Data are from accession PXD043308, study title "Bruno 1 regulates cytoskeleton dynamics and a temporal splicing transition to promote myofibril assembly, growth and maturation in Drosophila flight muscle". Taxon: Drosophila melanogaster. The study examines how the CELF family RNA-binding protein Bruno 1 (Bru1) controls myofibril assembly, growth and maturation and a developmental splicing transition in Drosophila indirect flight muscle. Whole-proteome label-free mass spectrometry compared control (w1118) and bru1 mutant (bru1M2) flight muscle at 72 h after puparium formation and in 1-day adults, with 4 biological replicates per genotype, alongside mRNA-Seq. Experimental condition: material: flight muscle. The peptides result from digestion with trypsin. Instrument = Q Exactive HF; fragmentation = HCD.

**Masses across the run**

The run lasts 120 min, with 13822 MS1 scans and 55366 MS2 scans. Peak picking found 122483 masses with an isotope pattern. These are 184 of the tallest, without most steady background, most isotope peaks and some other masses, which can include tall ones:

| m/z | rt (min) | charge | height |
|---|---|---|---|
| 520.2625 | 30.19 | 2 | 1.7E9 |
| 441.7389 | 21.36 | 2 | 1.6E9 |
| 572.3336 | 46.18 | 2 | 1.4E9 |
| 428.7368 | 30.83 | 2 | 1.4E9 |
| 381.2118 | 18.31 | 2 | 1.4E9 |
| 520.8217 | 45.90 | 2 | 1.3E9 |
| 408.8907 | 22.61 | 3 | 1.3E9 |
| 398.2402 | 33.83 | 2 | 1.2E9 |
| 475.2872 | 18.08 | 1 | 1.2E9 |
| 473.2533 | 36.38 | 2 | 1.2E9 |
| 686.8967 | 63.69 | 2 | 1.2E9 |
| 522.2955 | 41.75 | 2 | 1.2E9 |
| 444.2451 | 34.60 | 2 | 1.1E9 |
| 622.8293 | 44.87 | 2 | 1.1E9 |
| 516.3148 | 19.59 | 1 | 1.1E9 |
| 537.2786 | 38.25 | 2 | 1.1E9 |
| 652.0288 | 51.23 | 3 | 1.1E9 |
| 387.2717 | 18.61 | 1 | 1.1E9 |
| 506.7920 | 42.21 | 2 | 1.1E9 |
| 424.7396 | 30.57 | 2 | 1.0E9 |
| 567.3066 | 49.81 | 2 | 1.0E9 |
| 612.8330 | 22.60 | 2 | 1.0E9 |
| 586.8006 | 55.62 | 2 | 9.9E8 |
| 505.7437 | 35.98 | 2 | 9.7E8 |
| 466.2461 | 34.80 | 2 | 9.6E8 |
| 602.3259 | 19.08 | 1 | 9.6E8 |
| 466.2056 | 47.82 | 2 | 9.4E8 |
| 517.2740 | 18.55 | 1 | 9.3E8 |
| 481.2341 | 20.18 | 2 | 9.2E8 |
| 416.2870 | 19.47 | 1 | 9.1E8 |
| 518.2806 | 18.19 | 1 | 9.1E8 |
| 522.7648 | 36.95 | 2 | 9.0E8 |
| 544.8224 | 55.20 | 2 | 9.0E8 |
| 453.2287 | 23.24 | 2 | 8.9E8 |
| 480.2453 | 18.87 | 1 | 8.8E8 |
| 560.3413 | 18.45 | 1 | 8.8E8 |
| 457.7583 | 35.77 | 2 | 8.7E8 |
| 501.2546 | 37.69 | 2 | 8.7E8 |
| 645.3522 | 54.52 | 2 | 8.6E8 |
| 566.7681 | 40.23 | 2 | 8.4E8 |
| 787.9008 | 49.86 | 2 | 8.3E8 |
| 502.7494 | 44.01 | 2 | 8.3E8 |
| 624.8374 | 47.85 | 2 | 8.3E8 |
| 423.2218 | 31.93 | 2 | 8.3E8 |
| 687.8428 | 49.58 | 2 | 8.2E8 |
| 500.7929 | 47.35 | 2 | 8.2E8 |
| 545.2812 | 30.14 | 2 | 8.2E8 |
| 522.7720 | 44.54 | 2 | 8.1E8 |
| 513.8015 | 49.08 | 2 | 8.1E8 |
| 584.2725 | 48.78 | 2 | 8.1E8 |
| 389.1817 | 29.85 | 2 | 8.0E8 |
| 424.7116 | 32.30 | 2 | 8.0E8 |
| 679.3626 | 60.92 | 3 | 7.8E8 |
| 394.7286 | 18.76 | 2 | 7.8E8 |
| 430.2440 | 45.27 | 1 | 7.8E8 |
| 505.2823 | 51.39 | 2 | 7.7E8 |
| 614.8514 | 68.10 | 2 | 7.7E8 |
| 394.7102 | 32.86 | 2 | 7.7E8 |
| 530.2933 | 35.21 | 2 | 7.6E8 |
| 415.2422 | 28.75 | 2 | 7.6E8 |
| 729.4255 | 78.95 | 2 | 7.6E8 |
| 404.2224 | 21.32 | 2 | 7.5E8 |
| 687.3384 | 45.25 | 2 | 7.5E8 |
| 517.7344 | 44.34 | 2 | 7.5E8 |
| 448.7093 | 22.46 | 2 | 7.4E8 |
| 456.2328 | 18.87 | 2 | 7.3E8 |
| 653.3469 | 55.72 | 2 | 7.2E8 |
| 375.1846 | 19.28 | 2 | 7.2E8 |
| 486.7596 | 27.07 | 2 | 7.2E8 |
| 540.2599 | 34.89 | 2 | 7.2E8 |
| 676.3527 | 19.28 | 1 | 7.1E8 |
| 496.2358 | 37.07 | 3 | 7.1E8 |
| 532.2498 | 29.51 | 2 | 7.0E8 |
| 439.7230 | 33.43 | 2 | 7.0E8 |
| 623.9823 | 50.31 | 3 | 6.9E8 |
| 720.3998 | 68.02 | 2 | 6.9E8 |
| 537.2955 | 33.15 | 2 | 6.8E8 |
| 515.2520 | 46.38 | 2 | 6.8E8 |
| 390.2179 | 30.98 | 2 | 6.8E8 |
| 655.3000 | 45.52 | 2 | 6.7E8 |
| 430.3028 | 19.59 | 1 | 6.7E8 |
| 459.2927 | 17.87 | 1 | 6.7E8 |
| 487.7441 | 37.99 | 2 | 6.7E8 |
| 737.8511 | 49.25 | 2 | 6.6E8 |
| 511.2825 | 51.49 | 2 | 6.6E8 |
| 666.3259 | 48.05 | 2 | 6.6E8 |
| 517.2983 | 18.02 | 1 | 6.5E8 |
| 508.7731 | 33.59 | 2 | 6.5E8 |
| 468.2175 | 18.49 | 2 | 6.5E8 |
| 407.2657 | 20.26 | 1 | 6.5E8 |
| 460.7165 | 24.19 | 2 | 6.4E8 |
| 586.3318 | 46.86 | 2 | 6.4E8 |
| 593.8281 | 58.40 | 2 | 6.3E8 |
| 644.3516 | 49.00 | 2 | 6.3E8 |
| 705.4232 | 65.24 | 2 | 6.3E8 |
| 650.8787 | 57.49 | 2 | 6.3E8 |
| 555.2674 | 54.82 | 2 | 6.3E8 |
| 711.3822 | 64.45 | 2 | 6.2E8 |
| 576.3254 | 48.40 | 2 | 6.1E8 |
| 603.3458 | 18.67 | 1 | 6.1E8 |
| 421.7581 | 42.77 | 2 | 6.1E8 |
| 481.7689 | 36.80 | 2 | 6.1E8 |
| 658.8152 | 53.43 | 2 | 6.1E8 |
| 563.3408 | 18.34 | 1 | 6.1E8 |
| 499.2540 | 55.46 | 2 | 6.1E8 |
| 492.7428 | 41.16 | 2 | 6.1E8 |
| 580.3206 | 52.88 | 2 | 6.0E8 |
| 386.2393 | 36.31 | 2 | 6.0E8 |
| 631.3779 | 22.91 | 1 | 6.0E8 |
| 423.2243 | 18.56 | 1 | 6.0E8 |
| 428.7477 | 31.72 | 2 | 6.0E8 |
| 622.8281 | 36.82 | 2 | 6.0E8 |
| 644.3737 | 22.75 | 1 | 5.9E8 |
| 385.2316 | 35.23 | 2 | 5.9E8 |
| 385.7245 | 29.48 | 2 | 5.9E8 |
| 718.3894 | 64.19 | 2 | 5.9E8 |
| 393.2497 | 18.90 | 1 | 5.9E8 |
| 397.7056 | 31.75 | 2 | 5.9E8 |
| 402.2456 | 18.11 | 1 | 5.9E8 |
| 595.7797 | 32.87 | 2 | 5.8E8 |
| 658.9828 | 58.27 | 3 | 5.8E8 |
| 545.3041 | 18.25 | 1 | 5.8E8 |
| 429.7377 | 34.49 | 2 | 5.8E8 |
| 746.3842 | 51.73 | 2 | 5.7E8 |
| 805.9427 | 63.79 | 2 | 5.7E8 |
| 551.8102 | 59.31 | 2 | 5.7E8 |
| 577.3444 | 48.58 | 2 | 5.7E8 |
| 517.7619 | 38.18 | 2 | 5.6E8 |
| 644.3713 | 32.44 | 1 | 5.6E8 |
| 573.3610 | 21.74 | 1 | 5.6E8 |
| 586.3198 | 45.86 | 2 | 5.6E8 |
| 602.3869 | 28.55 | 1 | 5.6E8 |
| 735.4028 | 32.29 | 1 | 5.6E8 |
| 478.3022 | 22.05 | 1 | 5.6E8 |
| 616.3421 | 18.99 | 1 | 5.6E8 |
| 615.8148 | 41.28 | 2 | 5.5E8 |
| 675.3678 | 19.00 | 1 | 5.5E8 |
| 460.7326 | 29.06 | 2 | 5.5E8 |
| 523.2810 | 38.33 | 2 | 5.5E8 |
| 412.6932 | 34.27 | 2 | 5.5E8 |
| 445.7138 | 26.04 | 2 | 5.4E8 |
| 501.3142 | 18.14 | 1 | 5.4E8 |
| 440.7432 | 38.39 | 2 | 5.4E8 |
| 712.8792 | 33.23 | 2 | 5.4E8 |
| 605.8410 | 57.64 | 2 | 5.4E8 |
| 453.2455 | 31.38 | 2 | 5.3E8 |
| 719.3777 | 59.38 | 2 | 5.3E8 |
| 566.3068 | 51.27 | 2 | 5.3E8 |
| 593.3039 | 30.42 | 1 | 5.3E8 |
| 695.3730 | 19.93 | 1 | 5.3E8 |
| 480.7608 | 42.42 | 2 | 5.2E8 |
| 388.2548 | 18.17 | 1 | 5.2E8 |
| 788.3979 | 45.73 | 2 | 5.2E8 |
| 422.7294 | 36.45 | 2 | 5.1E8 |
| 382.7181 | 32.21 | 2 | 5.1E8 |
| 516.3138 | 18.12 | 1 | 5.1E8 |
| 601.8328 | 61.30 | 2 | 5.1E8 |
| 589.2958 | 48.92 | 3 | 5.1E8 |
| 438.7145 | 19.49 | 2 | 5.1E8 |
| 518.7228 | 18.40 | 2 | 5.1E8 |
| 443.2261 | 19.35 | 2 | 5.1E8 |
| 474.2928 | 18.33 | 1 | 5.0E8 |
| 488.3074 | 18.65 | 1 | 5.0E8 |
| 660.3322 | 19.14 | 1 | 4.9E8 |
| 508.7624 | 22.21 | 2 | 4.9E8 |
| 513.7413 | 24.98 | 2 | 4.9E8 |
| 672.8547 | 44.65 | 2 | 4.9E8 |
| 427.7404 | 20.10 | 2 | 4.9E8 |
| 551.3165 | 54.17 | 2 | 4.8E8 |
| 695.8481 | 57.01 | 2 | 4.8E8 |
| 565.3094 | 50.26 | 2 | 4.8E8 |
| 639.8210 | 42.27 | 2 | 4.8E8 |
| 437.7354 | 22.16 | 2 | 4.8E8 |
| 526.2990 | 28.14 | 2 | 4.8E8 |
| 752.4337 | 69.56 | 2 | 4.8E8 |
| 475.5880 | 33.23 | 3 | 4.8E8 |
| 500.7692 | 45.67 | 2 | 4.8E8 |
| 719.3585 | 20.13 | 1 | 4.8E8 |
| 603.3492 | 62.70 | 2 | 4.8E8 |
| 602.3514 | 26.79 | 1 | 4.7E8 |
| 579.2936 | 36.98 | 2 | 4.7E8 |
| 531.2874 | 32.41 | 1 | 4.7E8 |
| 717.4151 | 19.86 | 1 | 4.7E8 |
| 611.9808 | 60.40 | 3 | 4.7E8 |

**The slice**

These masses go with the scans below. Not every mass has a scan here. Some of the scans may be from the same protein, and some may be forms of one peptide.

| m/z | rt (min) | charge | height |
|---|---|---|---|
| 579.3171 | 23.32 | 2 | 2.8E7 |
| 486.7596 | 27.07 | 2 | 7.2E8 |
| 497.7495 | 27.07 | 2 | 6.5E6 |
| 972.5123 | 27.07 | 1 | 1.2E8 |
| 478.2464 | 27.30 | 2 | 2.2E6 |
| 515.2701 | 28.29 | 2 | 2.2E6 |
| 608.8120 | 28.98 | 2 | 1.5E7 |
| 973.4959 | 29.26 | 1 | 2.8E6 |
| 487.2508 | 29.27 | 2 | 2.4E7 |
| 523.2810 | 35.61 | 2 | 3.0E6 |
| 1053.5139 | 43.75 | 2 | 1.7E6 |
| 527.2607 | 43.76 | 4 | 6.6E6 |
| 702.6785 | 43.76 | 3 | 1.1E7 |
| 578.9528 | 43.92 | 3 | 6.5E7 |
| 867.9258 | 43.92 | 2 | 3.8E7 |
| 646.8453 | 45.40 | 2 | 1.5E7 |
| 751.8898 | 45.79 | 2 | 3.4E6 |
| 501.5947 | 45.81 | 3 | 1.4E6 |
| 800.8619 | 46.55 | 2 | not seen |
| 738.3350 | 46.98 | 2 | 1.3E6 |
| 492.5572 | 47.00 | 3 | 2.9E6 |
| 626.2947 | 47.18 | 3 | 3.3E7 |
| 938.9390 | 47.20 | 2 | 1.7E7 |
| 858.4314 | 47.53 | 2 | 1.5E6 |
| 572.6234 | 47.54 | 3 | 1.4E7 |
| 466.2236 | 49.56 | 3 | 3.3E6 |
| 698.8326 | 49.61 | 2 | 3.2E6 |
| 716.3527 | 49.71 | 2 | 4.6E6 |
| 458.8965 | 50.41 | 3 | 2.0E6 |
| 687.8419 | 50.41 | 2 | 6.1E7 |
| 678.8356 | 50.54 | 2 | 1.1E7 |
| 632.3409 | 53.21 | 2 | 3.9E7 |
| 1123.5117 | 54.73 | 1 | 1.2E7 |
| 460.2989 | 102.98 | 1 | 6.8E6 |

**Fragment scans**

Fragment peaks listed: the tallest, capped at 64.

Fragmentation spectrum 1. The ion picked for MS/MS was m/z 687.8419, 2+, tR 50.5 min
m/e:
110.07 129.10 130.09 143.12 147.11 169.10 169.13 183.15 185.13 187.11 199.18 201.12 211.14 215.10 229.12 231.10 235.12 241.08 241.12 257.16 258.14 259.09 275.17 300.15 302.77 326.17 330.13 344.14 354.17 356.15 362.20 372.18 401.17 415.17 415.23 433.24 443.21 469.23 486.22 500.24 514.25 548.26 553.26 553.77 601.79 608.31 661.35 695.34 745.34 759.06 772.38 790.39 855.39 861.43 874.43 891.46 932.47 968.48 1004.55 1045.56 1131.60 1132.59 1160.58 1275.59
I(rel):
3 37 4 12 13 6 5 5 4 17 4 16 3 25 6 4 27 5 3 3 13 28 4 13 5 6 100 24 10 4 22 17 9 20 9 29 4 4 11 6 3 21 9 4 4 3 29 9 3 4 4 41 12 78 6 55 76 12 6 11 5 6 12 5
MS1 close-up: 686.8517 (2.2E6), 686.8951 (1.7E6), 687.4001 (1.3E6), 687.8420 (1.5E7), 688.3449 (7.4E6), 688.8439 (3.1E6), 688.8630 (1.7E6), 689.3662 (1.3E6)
Peptide call: VDDLAAELDASQK
Confidence in the match: almost certain, 99%
Source protein: Myosin heavy chain, muscle (Mhc, P05661)
Labelled peaks: y1 = 147.11, y2 = 275.17, y3 = 362.20, y4 = 433.24, y5 = 548.26, y6 = 661.35, y7 = 790.39, y8 = 861.43, y9 = 932.47, y10 = 1045.56, y11 = 1160.58, y12 = 1275.59, b2 = 215.10, b3 = 330.13, b4 = 443.21, b5 = 514.25, y1-H2O = 129.10, y1-NH3 = 130.09, y2-H2O = 257.16, y2-NH3 = 258.14, y4-H2O = 415.23, y7-H2O = 772.38, a2 = 187.11, int(LA) = 185.13, int(DL-CO) = 201.12, int(DL) = 229.12, int(DLA) = 300.15, int(DDL) = 344.14
Apparently also in the isolation window: EEIIPVAAQYDK (2+, m/z 688.36): b2 = 259.09, b3 = 372.18, y4 = 553.26, y6 = 695.34, y8 = 891.46, y9 = 1004.55

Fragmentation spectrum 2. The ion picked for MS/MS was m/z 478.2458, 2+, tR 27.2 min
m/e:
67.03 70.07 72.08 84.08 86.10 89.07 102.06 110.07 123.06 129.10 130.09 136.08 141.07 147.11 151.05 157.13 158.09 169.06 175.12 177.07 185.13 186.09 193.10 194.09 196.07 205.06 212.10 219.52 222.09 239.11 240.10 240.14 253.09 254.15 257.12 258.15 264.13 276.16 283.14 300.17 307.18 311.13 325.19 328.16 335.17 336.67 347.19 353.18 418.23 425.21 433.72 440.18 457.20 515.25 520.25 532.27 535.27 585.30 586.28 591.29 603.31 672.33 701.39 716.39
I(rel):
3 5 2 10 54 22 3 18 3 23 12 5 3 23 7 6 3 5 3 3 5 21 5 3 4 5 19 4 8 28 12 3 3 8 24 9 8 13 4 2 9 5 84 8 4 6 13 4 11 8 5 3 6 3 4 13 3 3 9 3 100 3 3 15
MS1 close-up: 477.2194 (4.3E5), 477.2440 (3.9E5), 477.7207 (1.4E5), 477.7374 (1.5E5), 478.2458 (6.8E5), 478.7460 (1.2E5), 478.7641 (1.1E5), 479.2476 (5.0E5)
Peptide call: none found

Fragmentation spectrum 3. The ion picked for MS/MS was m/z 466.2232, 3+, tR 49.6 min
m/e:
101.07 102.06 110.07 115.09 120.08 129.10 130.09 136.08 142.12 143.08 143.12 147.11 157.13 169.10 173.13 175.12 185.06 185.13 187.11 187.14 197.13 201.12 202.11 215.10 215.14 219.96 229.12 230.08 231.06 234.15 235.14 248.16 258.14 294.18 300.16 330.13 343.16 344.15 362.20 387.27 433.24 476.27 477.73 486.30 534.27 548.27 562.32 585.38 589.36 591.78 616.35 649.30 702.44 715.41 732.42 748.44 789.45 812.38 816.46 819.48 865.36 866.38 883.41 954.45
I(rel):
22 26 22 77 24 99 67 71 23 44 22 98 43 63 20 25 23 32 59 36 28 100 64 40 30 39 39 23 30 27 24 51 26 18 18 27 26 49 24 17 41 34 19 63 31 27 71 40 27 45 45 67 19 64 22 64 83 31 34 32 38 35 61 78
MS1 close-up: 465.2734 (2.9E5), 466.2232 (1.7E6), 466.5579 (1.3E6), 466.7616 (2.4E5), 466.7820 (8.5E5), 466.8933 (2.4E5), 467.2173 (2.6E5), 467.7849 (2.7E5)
Against scan 1, the neutral mass is about 21.98 Da heavier. Shared peaks include scan 1's b2, b3, y1, y3, y4 and y5. Moved by the same mass: that scan's y7 to 812.38, y8 to 883.41, y9 to 954.45.
Peptide call: VDDLAAELDASQK + a sodium ion in place of a proton (+21.982 Da) (site open)
Confidence in the match: highly likely, 90%
Source protein: Myosin heavy chain, muscle (Mhc, P05661)
Labelled peaks: y1 = 147.11, y3 = 362.20, y4 = 433.24, y5 = 548.27, y7 = 812.38, y8 = 883.41, y9 = 954.45, y9++ = 477.73, y10++ = 534.27, y11++ = 591.78, y12++ = 649.30, b2 = 215.10, b3 = 330.13, y1-H2O = 129.10, y1-NH3 = 130.09, y2-NH3 = 258.14, a2 = 187.11, int(DLA) = 300.16, int(DDL) = 344.15, immonium Q = 101.07

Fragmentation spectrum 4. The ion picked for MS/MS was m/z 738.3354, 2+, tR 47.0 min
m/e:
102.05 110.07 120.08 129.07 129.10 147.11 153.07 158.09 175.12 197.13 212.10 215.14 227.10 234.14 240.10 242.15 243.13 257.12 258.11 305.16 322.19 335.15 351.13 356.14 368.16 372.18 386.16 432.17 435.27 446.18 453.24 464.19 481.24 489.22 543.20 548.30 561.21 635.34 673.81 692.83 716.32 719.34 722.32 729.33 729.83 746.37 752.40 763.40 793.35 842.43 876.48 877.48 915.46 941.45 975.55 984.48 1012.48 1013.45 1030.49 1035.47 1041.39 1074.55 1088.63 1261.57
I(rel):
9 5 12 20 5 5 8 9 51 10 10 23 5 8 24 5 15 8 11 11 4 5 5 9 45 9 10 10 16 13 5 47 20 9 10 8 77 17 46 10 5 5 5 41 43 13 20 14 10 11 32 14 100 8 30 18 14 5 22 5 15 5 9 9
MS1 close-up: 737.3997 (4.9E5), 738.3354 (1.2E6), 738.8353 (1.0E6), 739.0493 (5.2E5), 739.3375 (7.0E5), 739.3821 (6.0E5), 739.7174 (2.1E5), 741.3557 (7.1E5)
Peptide call: EC[Carbamidomethyl]RN[Deamidated]YSTELFR
Confidence in the match: almost certain, 99%
Source protein: Myosin heavy chain, muscle (Mhc, P05661)
Labelled peaks: y1 = 175.12, y2 = 322.19, y3 = 435.27, y6 = 752.40, y7 = 915.46, y8 = 1030.49, y10++ = 673.81, b3 = 446.18, b4 = 561.21, b8 = 1041.39, y1-NH3 = 158.09, y2-NH3 = 305.16, y8-H2O = 1012.48, y8-NH3 = 1013.45, b4-H2O = 543.20, a1 = 102.05, parent-H2O++ = 729.33, parent-NH3++ = 729.83, int(EL-CO) = 215.14, int(EL) = 243.13, int(C[Carbamidomethyl]RN[Deamidated]) = 432.17, immonium F = 120.08

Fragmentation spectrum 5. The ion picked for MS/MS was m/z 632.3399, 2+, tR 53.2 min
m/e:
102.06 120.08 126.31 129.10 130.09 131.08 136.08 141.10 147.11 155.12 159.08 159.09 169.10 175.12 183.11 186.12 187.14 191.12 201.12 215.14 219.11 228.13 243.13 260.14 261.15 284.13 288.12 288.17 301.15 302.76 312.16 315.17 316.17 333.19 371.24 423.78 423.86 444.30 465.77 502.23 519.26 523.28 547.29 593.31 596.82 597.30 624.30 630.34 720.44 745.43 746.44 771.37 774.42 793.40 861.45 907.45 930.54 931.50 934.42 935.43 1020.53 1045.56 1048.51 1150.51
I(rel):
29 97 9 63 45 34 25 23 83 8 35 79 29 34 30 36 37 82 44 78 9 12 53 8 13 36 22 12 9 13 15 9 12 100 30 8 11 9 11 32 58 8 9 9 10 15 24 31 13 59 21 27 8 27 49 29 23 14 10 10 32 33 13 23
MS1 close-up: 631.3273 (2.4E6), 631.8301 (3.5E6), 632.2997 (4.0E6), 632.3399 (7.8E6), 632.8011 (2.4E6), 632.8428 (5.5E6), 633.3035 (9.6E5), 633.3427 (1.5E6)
Peptide call: AFDK[Carbamidomethyl]IIGEWK
Confidence in the match: more likely than not, 75%
Source protein: Myosin heavy chain, muscle (Mhc, P05661), if the peptide is right
Labelled peaks: y1 = 147.11, y2 = 333.19, y7 = 930.54, y7++ = 465.77, y8 = 1045.56, y8++ = 523.28, y9++ = 596.82, b2 = 219.11, b4 = 519.26, b6 = 745.43, y1-H2O = 129.10, y1-NH3 = 130.09, y2-NH3 = 316.17, b4-NH3 = 502.23, a2 = 191.12, int(DK[Carbamidomethyl]) = 301.15, immonium E = 102.06, immonium F = 120.08, immonium W = 159.09

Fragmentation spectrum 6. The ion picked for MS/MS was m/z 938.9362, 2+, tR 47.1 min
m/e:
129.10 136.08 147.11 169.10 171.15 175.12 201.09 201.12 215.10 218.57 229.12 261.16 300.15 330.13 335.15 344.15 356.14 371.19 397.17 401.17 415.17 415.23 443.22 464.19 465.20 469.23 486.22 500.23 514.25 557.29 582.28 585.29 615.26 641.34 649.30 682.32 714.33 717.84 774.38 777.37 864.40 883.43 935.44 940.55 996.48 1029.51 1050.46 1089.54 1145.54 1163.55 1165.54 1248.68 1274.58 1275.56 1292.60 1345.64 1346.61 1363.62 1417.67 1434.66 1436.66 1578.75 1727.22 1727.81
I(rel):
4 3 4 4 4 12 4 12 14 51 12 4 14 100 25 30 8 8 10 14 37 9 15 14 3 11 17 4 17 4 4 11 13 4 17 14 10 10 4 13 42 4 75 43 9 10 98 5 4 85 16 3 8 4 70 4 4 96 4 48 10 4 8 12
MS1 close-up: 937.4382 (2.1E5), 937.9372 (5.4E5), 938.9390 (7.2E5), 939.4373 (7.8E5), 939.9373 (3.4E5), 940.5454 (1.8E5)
Compared with scan 1, the neutral mass is about 502.19 Da heavier. Recurring here: that scan's b2, b3, b4 and b5. Shifted by that mass: that scan's y1 to 649.30 (y4 here), y2 to 777.37 (y5 here), y3 to 864.40 (y6 here), y4 to 935.44 (y7 here), y5 to 1050.46 (y8 here).
Peptide call: VDDLAAELDASQK[Carbamidomethyl]EC[Carbamidomethyl]R
Confidence in the match: highly likely, 90%
Source protein: Myosin heavy chain, muscle (Mhc, P05661)
Labelled peaks: y1 = 175.12, y2 = 335.15, y3 = 464.19, y4 = 649.30, y5 = 777.37, y6 = 864.40, y7 = 935.44, y8 = 1050.46, y9 = 1163.55, y9++ = 582.28, y10 = 1292.60, y11 = 1363.62, y11++ = 682.32, y12 = 1434.66, y12++ = 717.84, y13++ = 774.38, b2 = 215.10, b3 = 330.13, b4 = 443.22, b5 = 514.25, b6 = 585.29, b7 = 714.33, y9-H2O = 1145.54, y10-H2O = 1274.58, y10-NH3 = 1275.56, y11-NH3 = 1346.61, a6 = 557.29, int(AE) = 201.09, int(DL-CO) = 201.12, int(DL) = 229.12, int(DLA) = 300.15, int(DDL) = 344.15, int(DLAA) = 371.19

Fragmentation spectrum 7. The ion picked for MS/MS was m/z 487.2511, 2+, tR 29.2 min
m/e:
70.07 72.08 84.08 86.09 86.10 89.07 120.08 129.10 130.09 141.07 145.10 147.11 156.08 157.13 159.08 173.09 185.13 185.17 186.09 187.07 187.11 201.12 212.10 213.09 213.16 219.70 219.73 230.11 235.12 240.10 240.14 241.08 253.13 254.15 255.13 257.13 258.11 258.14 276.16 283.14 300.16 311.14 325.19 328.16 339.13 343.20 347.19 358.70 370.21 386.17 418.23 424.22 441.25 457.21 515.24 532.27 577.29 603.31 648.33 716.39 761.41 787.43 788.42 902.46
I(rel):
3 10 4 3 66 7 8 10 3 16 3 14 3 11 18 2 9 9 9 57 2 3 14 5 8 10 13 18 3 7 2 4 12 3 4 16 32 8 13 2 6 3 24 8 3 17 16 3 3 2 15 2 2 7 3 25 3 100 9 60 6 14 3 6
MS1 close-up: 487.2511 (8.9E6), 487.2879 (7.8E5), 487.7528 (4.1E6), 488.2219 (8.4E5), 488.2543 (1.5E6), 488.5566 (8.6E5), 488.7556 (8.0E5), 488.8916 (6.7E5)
Peptide call: AN[Deamidated]AIANAAEK
Confidence in the match: almost certain, 99%
Source protein: Myosin heavy chain, muscle (Mhc, P05661)
Labelled peaks: y1 = 147.11, y2 = 276.16, y3 = 347.19, y4 = 418.23, y5 = 532.27, y6 = 603.31, y7 = 716.39, y7++ = 358.70, y8 = 787.43, y9 = 902.46, b2 = 187.07, b3 = 258.11, y1-H2O = 129.10, y1-NH3 = 130.09, y2-H2O = 258.14, y5-NH3 = 515.24, b3-H2O = 240.10, b3-NH3 = 241.08, b5-H2O = 424.22, a2 = 159.08, a3 = 230.11, int(AI-CO) = 157.13, int(AI) = 185.13, int(AN) = 186.09, int(ANA) = 257.13, int(N[Deamidated]AI) = 300.16, int(ANAA) = 328.16, int(AIAN) = 370.21, int(NAAE) = 386.17, immonium K-NH3 = 84.08, immonium L/I = 86.10

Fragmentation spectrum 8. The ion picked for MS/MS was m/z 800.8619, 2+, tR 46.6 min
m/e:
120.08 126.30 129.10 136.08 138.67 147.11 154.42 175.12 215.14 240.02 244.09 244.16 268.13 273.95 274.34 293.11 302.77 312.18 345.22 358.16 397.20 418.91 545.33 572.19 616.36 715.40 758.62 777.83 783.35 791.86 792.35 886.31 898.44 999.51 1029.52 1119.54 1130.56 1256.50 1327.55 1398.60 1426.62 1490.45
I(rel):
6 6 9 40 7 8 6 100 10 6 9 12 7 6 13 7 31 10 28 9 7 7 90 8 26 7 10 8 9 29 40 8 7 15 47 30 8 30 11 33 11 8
Peptide call: no confident match

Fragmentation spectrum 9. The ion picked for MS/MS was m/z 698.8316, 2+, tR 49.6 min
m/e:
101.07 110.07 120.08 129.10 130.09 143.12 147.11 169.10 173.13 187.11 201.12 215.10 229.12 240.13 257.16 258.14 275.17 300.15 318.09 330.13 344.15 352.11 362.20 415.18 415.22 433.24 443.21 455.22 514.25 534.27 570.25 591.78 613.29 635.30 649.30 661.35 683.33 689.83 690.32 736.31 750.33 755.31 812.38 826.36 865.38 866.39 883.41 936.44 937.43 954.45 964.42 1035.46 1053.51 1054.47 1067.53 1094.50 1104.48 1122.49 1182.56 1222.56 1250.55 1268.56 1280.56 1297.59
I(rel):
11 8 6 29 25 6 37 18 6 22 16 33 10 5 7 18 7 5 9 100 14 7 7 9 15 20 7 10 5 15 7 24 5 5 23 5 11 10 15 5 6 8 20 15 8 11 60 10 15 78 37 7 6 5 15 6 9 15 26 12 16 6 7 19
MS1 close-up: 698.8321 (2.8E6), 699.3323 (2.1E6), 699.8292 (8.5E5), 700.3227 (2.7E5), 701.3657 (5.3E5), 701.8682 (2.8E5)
Same neutral mass as scan 3, at another charge and at about the same time. Shared peaks include that scan's y3, y4, y7, y8, y9, y10++, y11++ and y12++.
Peptide call: VDDLAAELDASQK, carrying a sodium ion in place of a proton (+21.982 Da) at an undetermined site
Confidence in the match: highly likely, 90%
Source protein: Myosin heavy chain, muscle (Mhc, P05661)
Labelled peaks: y1 = 147.11, y2 = 275.17, y3 = 362.20, y4 = 433.24, y6 = 661.35, y7 = 812.38, y8 = 883.41, y9 = 954.45, y10 = 1067.53, y10++ = 534.27, y11 = 1182.56, y11++ = 591.78, y12 = 1297.59, y12++ = 649.30, b2 = 215.10, b3 = 330.13, b4 = 443.21, b5 = 514.25, b7 = 736.31, b9 = 964.42, b10 = 1035.46, b11 = 1122.49, b12 = 1250.55, y1-H2O = 129.10, y1-NH3 = 130.09, y2-H2O = 257.16, y2-NH3 = 258.14, y8-NH3 = 866.39, y9-H2O = 936.44, y9-NH3 = 937.43, y12-NH3 = 1280.56, b11-H2O = 1104.48, a2 = 187.11, a4 = 415.22, a11 = 1094.50, a12 = 1222.56, parent-H2O++ = 689.83, parent-NH3++ = 690.32, int(DL-CO) = 201.12, int(DL) = 229.12, int(DLA) = 300.15, int(DDL) = 344.15, immonium Q = 101.07

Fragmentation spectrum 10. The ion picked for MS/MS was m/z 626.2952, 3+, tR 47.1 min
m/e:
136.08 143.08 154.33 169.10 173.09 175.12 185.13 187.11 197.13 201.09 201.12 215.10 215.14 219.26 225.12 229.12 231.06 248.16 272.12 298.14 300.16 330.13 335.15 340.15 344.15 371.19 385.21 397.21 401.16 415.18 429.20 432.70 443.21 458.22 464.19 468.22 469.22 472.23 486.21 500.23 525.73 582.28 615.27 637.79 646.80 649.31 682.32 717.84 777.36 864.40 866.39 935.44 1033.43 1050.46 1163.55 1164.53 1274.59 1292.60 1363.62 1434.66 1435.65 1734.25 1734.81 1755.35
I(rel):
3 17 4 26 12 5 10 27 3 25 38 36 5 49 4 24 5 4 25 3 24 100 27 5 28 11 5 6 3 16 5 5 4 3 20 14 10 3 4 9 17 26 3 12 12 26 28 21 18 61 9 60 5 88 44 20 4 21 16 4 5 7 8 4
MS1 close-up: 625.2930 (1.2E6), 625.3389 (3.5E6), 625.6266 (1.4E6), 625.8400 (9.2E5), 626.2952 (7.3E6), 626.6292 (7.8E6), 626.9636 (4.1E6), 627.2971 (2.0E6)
The same neutral mass as scan 6, at another charge and at about the same time. The peaks in common include that scan's y7, y8, y9, y9++, y11, y11++, y12 and y12++.
Peptide call: VDDLAAELDASQK[Carbamidomethyl]EC[Carbamidomethyl]R
Confidence in the match: highly likely, 90%
Source protein: Myosin heavy chain, muscle (Mhc, P05661)
Labelled peaks: y1 = 175.12, y2 = 335.15, y3 = 464.19, y4 = 649.31, y5 = 777.36, y6 = 864.40, y6++ = 432.70, y7 = 935.44, y7++ = 468.22, y8 = 1050.46, y8++ = 525.73, y9 = 1163.55, y9++ = 582.28, y10++ = 646.80, y11 = 1363.62, y11++ = 682.32, y12 = 1434.66, y12++ = 717.84, b2 = 215.10, b3 = 330.13, b4 = 443.21, y8-NH3 = 1033.43, y10-H2O = 1274.59, y10-H2O++ = 637.79, a2 = 187.11, int(AA) = 143.08, int(AE-CO) = 173.09, int(LA) = 185.13, int(AE) = 201.09, int(DL-CO) = 201.12, int(DL) = 229.12, int(DD) = 231.06, int(AAE) = 272.12, int(DLA) = 300.16, int(DDL) = 344.15, int(DLAA) = 371.19, int(LAAE) = 385.21, int(DDLA) = 415.18, int(AELD) = 429.20

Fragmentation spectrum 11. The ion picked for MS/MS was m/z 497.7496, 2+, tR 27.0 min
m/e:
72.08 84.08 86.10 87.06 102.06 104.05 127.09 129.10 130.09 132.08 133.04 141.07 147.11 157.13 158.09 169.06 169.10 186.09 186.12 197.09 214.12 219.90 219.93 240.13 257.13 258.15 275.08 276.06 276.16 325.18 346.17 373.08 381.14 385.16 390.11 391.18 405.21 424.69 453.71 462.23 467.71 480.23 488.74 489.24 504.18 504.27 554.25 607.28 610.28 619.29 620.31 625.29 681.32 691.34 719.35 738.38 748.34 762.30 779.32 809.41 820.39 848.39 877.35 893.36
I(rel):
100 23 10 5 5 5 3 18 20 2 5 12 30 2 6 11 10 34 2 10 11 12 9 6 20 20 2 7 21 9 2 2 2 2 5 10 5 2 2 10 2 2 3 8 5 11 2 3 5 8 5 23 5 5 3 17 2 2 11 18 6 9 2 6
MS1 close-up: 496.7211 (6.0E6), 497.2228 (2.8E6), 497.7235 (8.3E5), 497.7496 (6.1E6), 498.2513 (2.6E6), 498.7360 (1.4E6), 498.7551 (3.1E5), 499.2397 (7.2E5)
Peptide call: no confident match

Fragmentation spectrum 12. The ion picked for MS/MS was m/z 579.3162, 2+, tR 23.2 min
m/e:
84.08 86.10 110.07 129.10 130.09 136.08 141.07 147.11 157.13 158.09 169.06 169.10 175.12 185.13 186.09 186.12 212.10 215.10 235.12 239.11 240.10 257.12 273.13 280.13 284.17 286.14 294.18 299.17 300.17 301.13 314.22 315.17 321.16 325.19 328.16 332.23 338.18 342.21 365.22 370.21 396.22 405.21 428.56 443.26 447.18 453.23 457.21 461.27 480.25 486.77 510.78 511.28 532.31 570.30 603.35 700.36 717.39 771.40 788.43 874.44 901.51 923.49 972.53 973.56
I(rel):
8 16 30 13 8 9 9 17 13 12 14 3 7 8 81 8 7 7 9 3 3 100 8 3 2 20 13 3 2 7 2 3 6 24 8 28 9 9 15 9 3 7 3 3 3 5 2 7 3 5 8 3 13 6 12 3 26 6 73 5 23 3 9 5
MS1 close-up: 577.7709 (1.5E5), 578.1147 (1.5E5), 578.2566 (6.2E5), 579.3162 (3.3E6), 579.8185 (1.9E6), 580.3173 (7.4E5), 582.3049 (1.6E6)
Peptide call: ANAIANAAEK[Carbamidomethyl]K
Confidence in the match: more likely than not, 75%
Source protein: Myosin heavy chain, muscle (Mhc, P05661), if the peptide is right
Labelled peaks: y1 = 147.11, y2 = 332.23, y3 = 461.27, y4 = 532.31, y5 = 603.35, y6 = 717.39, y7 = 788.43, y8 = 901.51, y9++ = 486.77, b2 = 186.09, b3 = 257.12, b4 = 370.21, y1-H2O = 129.10, y1-NH3 = 130.09, y2-H2O = 314.22, y3-H2O = 443.26, y6-NH3 = 700.36, y7-NH3 = 771.40, b2-NH3 = 169.06, b3-H2O = 239.11, b3-NH3 = 240.10, a2 = 158.09, a4 = 342.21, int(AI-CO) = 157.13, int(AI) = 185.13, int(NAI) = 299.17, int(EK[Carbamidomethyl]) = 315.17, int(ANAA) = 328.16, immonium K-NH3 = 84.08, immonium L/I = 86.10

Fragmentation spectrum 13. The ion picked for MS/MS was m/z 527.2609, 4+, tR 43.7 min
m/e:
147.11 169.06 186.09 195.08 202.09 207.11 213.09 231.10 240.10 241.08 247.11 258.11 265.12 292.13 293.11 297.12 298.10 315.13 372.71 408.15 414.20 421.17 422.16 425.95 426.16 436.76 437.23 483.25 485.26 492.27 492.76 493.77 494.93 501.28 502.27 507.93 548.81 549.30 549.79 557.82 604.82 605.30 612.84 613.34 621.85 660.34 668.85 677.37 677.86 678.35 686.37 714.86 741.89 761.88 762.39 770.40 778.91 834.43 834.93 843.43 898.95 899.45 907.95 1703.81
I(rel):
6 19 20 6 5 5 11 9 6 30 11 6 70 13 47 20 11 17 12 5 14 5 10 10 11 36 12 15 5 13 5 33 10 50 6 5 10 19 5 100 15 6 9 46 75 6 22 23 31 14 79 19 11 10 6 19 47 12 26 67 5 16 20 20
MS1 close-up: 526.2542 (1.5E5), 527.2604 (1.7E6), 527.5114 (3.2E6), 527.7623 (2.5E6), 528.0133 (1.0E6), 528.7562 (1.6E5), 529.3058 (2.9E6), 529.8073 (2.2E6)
Peptide call: GAYEEGQEQLEAVRRENK
Confidence in the match: almost certain, 99%
Source protein: Myosin heavy chain, muscle (Mhc, P05661)
Labelled peaks: y1 = 147.11, y7++ = 436.76, y8++ = 501.28, y9++ = 557.82, y10++ = 621.85, y11++ = 686.37, y13++ = 778.91, y14++ = 843.43, y15++ = 907.95, b3 = 292.13, b4 = 421.17, y8-H2O++ = 492.27, y8-NH3++ = 492.76, y9-H2O++ = 548.81, y10-H2O++ = 612.84, y10-NH3++ = 613.34, y11-H2O++ = 677.37, y11-NH3++ = 677.86, y12-NH3++ = 741.89, y13-NH3++ = 770.40, y14-H2O++ = 834.43, y14-NH3++ = 834.93, y15-H2O++ = 898.95, y15-NH3++ = 899.45, int(GQ) = 186.09, int(QE-H2O) = 240.10, int(QE) = 258.11, int(YE-CO) = 265.12, int(YE) = 293.11, int(EGQ-H2O) = 297.12, int(EGQ) = 315.13, int(YEE) = 422.16

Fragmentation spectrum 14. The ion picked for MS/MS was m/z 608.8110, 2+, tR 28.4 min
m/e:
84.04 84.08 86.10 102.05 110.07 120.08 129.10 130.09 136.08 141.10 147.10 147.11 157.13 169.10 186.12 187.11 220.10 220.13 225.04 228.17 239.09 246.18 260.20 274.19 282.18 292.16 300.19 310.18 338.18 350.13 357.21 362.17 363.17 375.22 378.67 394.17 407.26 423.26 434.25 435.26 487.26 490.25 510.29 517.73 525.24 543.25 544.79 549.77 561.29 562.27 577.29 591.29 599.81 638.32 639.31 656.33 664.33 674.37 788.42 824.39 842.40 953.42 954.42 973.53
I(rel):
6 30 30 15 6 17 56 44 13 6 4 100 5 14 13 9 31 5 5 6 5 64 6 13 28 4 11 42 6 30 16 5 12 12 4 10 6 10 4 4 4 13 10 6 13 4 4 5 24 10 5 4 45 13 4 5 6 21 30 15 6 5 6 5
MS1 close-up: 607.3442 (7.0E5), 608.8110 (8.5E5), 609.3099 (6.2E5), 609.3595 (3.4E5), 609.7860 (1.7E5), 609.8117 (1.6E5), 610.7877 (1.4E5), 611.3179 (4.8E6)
Peptide call: ENK[Carbamidomethyl]NLADEVK
Confidence in the match: more likely than not, 70%
Source protein: Myosin heavy chain, muscle (Mhc, P05661), if the peptide is right
Labelled peaks: y1 = 147.11, y2 = 246.18, y3 = 375.22, y4 = 490.25, y5 = 561.29, y6 = 674.37, y7 = 788.42, y8 = 973.53, y8++ = 487.26, b4 = 543.25, b5 = 656.33, b7 = 842.40, y1-H2O = 129.10, y1-NH3 = 130.09, y2-H2O = 228.17, y3-H2O = 357.21, b4-H2O = 525.24, b5-H2O = 638.32, b5-NH3 = 639.31, b7-H2O = 824.39, b8-H2O = 953.42, b8-NH3 = 954.42, a1 = 102.05, parent-H2O++ = 599.81, immonium E-H2O = 84.04, immonium K-NH3 = 84.08, immonium L/I = 86.10

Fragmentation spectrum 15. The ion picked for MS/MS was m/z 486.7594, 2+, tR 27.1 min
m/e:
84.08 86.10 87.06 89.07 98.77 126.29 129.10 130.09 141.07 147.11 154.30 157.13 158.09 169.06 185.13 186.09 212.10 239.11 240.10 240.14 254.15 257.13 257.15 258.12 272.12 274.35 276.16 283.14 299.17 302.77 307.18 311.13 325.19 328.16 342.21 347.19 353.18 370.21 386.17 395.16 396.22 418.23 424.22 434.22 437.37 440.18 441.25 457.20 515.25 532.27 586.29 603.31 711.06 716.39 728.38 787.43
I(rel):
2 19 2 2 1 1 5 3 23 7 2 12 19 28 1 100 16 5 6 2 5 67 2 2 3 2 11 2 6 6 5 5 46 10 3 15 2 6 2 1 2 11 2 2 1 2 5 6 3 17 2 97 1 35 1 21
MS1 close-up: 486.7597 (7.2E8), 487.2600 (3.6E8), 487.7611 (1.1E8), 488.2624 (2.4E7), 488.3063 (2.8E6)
Compared with scan 7, this peptide measures about 0.98 Da lighter. Shared peaks include that scan's y1, y2, y3, y4, y5, y6, y7 and y8. Shifted by that mass: that scan's b2 to 186.09, b3 to 257.13.
Peptide call: ANAIANAAEK
Confidence in the match: almost certain, 99%
Source protein: Myosin heavy chain, muscle (Mhc, P05661)
Labelled peaks: y1 = 147.11, y2 = 276.16, y3 = 347.19, y4 = 418.23, y5 = 532.27, y6 = 603.31, y7 = 716.39, y8 = 787.43, b2 = 186.09, b3 = 257.13, b4 = 370.21, b5 = 441.25, y1-H2O = 129.10, y1-NH3 = 130.09, y5-NH3 = 515.25, y5-NH3++ = 258.12, y6-NH3 = 586.29, b2-NH3 = 169.06, b3-H2O = 239.11, b3-NH3 = 240.10, b4-NH3 = 353.18, b5-NH3 = 424.22, a2 = 158.09, a4 = 342.21, int(AI-CO) = 157.13, int(AI) = 185.13, int(AAE) = 272.12, int(NAI) = 299.17, int(ANAA) = 328.16, int(NAAE) = 386.17, immonium K-NH3 = 84.08, immonium L/I = 86.10, immonium N = 87.06

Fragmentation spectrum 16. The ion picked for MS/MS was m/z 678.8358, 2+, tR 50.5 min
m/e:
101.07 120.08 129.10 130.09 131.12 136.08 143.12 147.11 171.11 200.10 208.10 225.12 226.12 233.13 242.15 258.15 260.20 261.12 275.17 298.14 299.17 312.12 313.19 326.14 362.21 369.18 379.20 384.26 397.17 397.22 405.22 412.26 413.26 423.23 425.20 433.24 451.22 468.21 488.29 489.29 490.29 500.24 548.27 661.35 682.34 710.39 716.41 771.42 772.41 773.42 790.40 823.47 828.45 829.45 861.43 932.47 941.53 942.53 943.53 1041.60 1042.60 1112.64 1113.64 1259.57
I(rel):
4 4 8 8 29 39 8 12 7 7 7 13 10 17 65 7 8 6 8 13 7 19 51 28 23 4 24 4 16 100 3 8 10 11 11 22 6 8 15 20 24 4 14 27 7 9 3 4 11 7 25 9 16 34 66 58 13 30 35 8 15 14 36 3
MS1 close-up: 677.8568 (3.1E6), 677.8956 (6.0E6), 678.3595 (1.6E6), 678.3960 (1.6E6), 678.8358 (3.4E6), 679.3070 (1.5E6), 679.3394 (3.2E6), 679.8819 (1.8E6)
Peptide call: VD[Dehydrated]DLAAELDASQK
Confidence in the match: about even, 45%
Other contenders: VDD[Dehydrated]LAAELDASQK [about even, 45%]
The peaks do not settle the modification site.
Source protein: Myosin heavy chain, muscle (Mhc, P05661)
Labelled peaks, taking the likeliest candidate: y1 = 147.11, y2 = 275.17, y3 = 362.21, y4 = 433.24, y5 = 548.27, y6 = 661.35, y7 = 790.40, y8 = 861.43, y9 = 932.47, b3 = 312.12, b4 = 425.20, y1-H2O = 129.10, y1-NH3 = 130.09, y2-NH3 = 258.15, int(D[Dehydrated]DL) = 326.14, immonium Q = 101.07

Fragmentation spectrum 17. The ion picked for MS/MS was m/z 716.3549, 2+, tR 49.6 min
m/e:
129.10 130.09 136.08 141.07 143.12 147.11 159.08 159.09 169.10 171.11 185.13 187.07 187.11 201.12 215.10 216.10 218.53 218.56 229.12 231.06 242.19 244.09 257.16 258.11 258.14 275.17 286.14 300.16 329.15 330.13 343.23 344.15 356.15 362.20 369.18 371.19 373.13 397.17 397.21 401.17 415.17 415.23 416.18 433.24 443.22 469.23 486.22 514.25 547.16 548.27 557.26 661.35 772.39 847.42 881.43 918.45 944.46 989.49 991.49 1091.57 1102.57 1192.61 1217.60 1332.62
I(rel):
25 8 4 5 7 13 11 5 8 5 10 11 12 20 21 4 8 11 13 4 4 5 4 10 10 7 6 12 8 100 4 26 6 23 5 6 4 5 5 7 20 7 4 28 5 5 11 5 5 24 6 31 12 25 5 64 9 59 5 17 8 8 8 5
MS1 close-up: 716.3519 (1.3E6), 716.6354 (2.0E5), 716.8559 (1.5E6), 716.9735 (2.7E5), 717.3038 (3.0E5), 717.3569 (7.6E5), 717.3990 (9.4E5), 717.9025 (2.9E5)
Compared with scan 1, the neutral mass is about 57.03 Da heavier. Recurring here: scan 1's b4, b5, y1, y2, y3, y4, y5 and y6. Shifted by that mass: that scan's y7 to 847.42, y8 to 918.45, y9 to 989.49, y10 to 1102.57, y11 to 1217.60.
Peptide call: VDDLAAE[Carbamidomethyl]LDASQK
Confidence in the match: highly likely, 90%
Source protein: Myosin heavy chain, muscle (Mhc, P05661)
Labelled peaks: y1 = 147.11, y2 = 275.17, y3 = 362.20, y4 = 433.24, y5 = 548.27, y6 = 661.35, y7 = 847.42, y8 = 918.45, y9 = 989.49, y10 = 1102.57, y11 = 1217.60, y12 = 1332.62, b2 = 215.10, b3 = 330.13, b4 = 443.22, b5 = 514.25, y1-H2O = 129.10, y1-NH3 = 130.09, y2-H2O = 257.16, y2-NH3 = 258.14, y4-H2O = 415.23, a2 = 187.11, int(AS-H2O) = 141.07, int(AS) = 159.08, int(LA) = 185.13, int(DA) = 187.07, int(DL-CO) = 201.12, int(SQ) = 216.10, int(DL) = 229.12, int(DD) = 231.06, int(AE[Carbamidomethyl]) = 258.11, int(E[Carbamidomethyl]L) = 300.16, int(AAE[Carbamidomethyl]) = 329.15, int(DDL) = 344.15, int(AE[Carbamidomethyl]L) = 371.19

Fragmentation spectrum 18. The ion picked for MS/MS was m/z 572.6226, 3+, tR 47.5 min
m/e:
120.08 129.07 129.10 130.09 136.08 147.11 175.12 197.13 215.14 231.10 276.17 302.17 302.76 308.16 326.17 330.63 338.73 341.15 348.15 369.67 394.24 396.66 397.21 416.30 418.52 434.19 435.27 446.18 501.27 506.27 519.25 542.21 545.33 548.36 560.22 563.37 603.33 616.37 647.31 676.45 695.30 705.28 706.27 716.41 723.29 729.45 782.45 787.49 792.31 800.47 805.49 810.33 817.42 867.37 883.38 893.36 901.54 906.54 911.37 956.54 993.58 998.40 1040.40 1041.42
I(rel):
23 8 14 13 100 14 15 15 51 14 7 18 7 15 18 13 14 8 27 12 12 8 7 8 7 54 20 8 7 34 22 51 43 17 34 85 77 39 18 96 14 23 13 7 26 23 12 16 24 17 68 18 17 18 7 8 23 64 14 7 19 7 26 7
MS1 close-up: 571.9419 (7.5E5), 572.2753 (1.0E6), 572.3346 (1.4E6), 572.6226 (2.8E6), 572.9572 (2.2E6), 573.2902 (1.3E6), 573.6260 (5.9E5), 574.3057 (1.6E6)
Peptide call: EC[Carbamidomethyl]RNYSTELFRLK
Confidence in the match: almost certain, 99%
Source protein: Myosin heavy chain, muscle (Mhc, P05661)
Labelled peaks: y1 = 147.11, y3 = 416.30, y4 = 563.37, y5 = 676.45, y5++ = 338.73, y6 = 805.49, y7 = 906.54, y8 = 993.58, b3 = 446.18, b4 = 560.22, b5 = 723.29, b6 = 810.33, b7 = 911.37, b8 = 1040.40, y1-H2O = 129.10, y1-NH3 = 130.09, y6-H2O = 787.49, y6-H2O++ = 394.24, b4-H2O = 542.21, b5-H2O = 705.28, b5-NH3 = 706.27, b6-H2O = 792.31, b6-H2O++ = 396.66, b7-H2O = 893.36, a5 = 695.30, a7 = 883.38, int(TE) = 231.10, immonium F = 120.08, immonium Y = 136.08

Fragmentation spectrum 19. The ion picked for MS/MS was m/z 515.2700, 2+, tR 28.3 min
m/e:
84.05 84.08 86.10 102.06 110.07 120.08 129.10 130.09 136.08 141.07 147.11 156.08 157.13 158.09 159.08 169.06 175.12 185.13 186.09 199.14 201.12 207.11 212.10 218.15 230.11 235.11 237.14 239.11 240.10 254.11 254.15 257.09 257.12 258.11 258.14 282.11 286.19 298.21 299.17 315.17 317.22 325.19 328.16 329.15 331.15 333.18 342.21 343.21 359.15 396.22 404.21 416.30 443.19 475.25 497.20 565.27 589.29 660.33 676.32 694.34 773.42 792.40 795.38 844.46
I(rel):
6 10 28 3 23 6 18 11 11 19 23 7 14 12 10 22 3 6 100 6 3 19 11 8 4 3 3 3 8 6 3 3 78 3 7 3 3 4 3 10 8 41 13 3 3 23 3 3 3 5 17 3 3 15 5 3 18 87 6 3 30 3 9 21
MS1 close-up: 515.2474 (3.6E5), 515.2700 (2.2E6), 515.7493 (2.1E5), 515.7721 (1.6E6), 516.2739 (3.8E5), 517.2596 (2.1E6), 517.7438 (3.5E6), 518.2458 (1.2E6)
Against scan 15, the neutral mass is about 57.02 Da heavier. The peaks in common include scan 15's b2, b3 and y1. Shifted by that mass: scan 15's y2 to 333.18, y3 to 404.21, y4 to 475.25, y5 to 589.29, y6 to 660.33.
Peptide call: ANAIANAAE[Carbamidomethyl]K
Confidence in the match: highly likely, 90%
Source protein: Myosin heavy chain, muscle (Mhc, P05661)
Labelled peaks: y1 = 147.11, y2 = 333.18, y3 = 404.21, y4 = 475.25, y5 = 589.29, y6 = 660.33, y7 = 773.42, y8 = 844.46, b2 = 186.09, b3 = 257.12, y1-H2O = 129.10, y1-NH3 = 130.09, y2-H2O = 315.17, b2-NH3 = 169.06, b3-H2O = 239.11, b3-NH3 = 240.10, a2 = 158.09, int(AI-CO) = 157.13, int(AI) = 185.13, int(NAI) = 299.17, int(ANAA) = 328.16, int(AAE[Carbamidomethyl]) = 329.15, int(NAAE[Carbamidomethyl]) = 443.19, immonium K-NH3 = 84.08, immonium L/I = 86.10

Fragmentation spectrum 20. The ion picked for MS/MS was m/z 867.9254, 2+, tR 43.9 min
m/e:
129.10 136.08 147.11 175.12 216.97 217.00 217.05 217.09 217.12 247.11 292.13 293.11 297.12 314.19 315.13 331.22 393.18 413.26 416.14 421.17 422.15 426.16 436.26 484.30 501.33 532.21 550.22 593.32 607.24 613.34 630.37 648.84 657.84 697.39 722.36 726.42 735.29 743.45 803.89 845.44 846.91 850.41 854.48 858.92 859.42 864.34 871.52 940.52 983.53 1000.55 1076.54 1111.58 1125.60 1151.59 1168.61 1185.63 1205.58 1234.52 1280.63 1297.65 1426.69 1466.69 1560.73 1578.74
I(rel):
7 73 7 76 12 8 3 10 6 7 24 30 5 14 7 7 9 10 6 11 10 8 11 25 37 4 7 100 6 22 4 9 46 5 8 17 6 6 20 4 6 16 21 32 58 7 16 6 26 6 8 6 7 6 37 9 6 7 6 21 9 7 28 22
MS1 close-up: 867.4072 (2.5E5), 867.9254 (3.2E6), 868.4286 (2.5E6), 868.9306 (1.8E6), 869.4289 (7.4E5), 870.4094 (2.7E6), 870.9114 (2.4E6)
Relative to scan 13, this peptide measures about 371.18 Da lighter. Shared peaks include scan 13's b3 and b4. Shifted by that mass, divided by the ion's charge: scan 13's y10++ to 436.26 (y7++ here), y13++ to 593.32 (y10++ here), y14++ to 657.84 (y11++ here), y15++ to 722.36 (y12++ here).
Peptide call: GAYEEGQEQLEAVRR
Confidence in the match: almost certain, 99%
Source protein: Myosin heavy chain, muscle (Mhc, P05661)
Labelled peaks: y1 = 175.12, y2 = 331.22, y4 = 501.33, y5 = 630.37, y6 = 743.45, y7 = 871.52, y7++ = 436.26, y8 = 1000.55, y10 = 1185.63, y10++ = 593.32, y11++ = 657.84, y12++ = 722.36, y13++ = 803.89, b3 = 292.13, b4 = 421.17, b5 = 550.22, b6 = 607.24, b7 = 735.29, b8 = 864.34, b11 = 1234.52, b14 = 1560.73, y2-NH3 = 314.19, y3-NH3 = 413.26, y4-NH3 = 484.30, y5-NH3 = 613.34, y6-NH3 = 726.42, y7-NH3 = 854.48, y8-NH3 = 983.53, y9-NH3 = 1111.58, y10-NH3 = 1168.61, y11-NH3 = 1297.65, y11-H2O++ = 648.84, y12-NH3 = 1426.69, b5-H2O = 532.21, a4 = 393.18, parent-H2O++ = 858.92, parent-NH3++ = 859.42, int(YE) = 293.11, int(EGQ-H2O) = 297.12, int(EGQ) = 315.13, int(YEE) = 422.15, immonium Y = 136.08

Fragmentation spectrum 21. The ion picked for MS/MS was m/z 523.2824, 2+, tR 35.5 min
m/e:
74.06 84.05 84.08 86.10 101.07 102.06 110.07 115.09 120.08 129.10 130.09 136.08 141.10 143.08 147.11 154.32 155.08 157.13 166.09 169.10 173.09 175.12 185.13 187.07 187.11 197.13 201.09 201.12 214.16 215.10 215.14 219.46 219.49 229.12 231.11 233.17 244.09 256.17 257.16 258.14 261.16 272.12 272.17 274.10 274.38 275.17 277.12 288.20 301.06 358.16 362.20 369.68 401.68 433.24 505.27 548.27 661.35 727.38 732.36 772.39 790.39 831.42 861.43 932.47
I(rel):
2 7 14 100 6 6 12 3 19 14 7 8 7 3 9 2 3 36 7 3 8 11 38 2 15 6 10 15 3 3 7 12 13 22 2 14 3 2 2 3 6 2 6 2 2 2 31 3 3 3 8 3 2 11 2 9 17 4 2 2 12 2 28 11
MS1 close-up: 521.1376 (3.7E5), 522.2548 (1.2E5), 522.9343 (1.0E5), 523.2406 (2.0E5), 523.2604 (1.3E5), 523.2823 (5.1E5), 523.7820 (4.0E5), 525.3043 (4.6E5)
Compared with scan 1, this peptide measures about 329.12 Da lighter. The peaks in common include scan 1's y2, y3, y4, y5, y6, y7, y8 and y9. Shifted by that mass: that scan's b5 to 185.13 (b2 here).
Peptide call: LAAELDASQK
Confidence in the match: almost certain, 99%
Source protein: Myosin heavy chain, muscle (Mhc, P05661)
Labelled peaks: y1 = 147.11, y2 = 275.17, y3 = 362.20, y4 = 433.24, y5 = 548.27, y6 = 661.35, y7 = 790.39, y8 = 861.43, y9 = 932.47, b2 = 185.13, b3 = 256.17, y1-H2O = 129.10, y1-NH3 = 130.09, y2-H2O = 257.16, y2-NH3 = 258.14, y7-H2O = 772.39, a2 = 157.13, int(AA-CO) = 115.09, int(AA) = 143.08, int(AE-CO) = 173.09, int(DA) = 187.07, int(AE) = 201.09, int(LD-CO) = 201.12, int(LD) = 229.12, int(ELD) = 358.16, immonium E-H2O = 84.05, immonium K-NH3 = 84.08, immonium L/I = 86.10, immonium Q = 101.07, immonium E = 102.06

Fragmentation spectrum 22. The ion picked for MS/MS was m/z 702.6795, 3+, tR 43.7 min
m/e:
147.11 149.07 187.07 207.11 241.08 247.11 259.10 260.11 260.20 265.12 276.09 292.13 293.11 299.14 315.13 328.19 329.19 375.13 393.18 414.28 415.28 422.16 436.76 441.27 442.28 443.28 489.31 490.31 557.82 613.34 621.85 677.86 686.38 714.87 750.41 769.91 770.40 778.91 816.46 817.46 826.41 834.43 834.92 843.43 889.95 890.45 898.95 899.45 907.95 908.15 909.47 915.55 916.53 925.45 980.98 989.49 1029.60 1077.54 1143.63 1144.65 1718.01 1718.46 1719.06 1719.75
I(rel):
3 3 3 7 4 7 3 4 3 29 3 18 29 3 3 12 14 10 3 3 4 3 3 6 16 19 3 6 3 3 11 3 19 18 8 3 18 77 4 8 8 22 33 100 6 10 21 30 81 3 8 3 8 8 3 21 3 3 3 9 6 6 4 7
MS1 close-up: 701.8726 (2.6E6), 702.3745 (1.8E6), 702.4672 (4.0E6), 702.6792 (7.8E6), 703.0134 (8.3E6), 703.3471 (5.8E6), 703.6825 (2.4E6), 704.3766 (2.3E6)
Same neutral mass as scan 13, in a different charge state and at about the same time. Recurring here: scan 13's y1, y7++, y9++, y10++, y11++, y13++, y14++ and y15++.
Peptide call: GAYEEGQEQLEAVRRENK
Confidence in the match: almost certain, 99%
Source protein: Myosin heavy chain, muscle (Mhc, P05661)
Labelled peaks: y1 = 147.11, y7++ = 436.76, y9++ = 557.82, y10++ = 621.85, y11++ = 686.38, y12++ = 750.41, y13++ = 778.91, y14++ = 843.43, y15++ = 907.95, y16++ = 989.49, b3 = 292.13, y10-NH3++ = 613.34, y11-NH3++ = 677.86, y13-H2O++ = 769.91, y13-NH3++ = 770.40, y14-H2O++ = 834.43, y14-NH3++ = 834.92, y15-H2O++ = 898.95, y15-NH3++ = 899.45, y16-NH3++ = 980.98, int(EG) = 187.07, int(EE-H2O) = 241.08, int(EE) = 259.10, int(YE-CO) = 265.12, int(YE) = 293.11, int(EGQ) = 315.13, int(YEE) = 422.16

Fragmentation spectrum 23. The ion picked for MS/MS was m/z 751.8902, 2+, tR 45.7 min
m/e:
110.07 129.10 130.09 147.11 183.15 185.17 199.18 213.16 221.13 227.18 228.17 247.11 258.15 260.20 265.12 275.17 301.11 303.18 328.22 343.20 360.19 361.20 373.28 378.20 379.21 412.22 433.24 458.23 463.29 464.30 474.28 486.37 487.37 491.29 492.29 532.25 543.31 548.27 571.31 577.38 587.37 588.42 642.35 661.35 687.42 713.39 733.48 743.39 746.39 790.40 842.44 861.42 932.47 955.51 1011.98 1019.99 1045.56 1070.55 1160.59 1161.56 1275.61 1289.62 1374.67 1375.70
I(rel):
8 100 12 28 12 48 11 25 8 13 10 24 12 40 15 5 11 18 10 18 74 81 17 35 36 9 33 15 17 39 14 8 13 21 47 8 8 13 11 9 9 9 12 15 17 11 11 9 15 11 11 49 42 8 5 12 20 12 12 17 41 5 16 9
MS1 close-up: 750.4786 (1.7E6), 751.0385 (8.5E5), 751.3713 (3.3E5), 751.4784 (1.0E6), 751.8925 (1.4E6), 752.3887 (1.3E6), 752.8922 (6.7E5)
Compared with scan 17, this peptide measures about 71.07 Da heavier. Recurring here: scan 17's y1, y2, y4, y5 and y6.
Peptide call: KVDDLAAELDASQK
Confidence in the match: almost certain, 99%
Source protein: Myosin heavy chain, muscle (Mhc, P05661)
Labelled peaks: y1 = 147.11, y2 = 275.17, y4 = 433.24, y5 = 548.27, y6 = 661.35, y7 = 790.40, y8 = 861.42, y9 = 932.47, y10 = 1045.56, y11 = 1160.59, y12 = 1275.61, y13 = 1374.67, b2 = 228.17, b3 = 343.20, b4 = 458.23, b5 = 571.31, b6 = 642.35, b7 = 713.39, b8 = 842.44, b9 = 955.51, b10 = 1070.55, y1-H2O = 129.10, y1-NH3 = 130.09, y2-NH3 = 258.15, a5 = 543.31, parent-NH3++ = 743.39

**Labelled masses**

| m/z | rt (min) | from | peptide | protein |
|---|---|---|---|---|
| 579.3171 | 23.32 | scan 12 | ANAIANAAEK[Carbamidomethyl]K (uncertain) | Mhc, if the peptide is right |
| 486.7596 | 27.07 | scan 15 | ANAIANAAEK | Mhc |
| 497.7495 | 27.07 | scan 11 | unassigned | - |
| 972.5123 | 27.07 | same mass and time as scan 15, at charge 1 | ANAIANAAEK | Mhc |
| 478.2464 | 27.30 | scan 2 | unassigned | - |
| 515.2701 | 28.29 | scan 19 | ANAIANAAE[Carbamidomethyl]K | Mhc |
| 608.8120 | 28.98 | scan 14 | ENK[Carbamidomethyl]NLADEVK (uncertain) | Mhc, if the peptide is right |
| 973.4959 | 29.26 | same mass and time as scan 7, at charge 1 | AN[Deamidated]AIANAAEK | Mhc |
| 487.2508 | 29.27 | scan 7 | AN[Deamidated]AIANAAEK | Mhc |
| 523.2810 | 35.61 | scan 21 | LAAELDASQK | Mhc |
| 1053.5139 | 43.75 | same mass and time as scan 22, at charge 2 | GAYEEGQEQLEAVRRENK | Mhc |
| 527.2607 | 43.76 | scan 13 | GAYEEGQEQLEAVRRENK | Mhc |
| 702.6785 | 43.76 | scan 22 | GAYEEGQEQLEAVRRENK | Mhc |
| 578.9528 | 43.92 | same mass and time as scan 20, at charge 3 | GAYEEGQEQLEAVRR | Mhc |
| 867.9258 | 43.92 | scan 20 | GAYEEGQEQLEAVRR | Mhc |
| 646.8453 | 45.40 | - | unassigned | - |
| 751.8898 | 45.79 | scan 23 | KVDDLAAELDASQK | Mhc |
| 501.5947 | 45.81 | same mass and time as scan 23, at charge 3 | KVDDLAAELDASQK | Mhc |
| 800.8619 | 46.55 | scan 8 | unassigned | - |
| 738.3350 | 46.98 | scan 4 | EC[Carbamidomethyl]RN[Deamidated]YSTELFR | Mhc |
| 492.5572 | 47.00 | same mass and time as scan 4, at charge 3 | EC[Carbamidomethyl]RN[Deamidated]YSTELFR | Mhc |
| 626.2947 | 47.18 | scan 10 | VDDLAAELDASQK[Carbamidomethyl]EC[Carbamidomethyl]R | Mhc |
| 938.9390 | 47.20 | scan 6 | VDDLAAELDASQK[Carbamidomethyl]EC[Carbamidomethyl]R | Mhc |
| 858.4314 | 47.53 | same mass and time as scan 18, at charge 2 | EC[Carbamidomethyl]RNYSTELFRLK | Mhc |
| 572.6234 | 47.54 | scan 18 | EC[Carbamidomethyl]RNYSTELFRLK | Mhc |
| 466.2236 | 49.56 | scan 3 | VDDLAAELDASQK with a sodium ion in place of a proton (+21.982 Da); the site is not settled | Mhc |
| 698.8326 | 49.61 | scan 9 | VDDLAAELDASQK plus a sodium ion in place of a proton (+21.982 Da), site not determined | Mhc |
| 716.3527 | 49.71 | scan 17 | VDDLAAE[Carbamidomethyl]LDASQK | Mhc |
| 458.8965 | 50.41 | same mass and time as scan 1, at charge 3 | VDDLAAELDASQK | Mhc |
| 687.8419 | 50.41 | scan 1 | VDDLAAELDASQK | Mhc |
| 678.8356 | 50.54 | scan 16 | VD[Dehydrated]DLAAELDASQK (site uncertain) | Mhc |
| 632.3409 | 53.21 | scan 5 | AFDK[Carbamidomethyl]IIGEWK (uncertain) | Mhc, if the peptide is right |
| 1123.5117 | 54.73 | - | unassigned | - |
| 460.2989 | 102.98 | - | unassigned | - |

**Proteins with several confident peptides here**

- Scans 1, 3, 4, 6, 7, 9, 10, 13, 15, 16, 17, 18, 19, 20, 21, 22 and 23: 9 peptides of Myosin heavy chain, muscle (Mhc, P05661). These scans cover residues 1434-1443 and 1458-1502 of its 1962 residues. Scans 5, 12 and 14 may belong here too.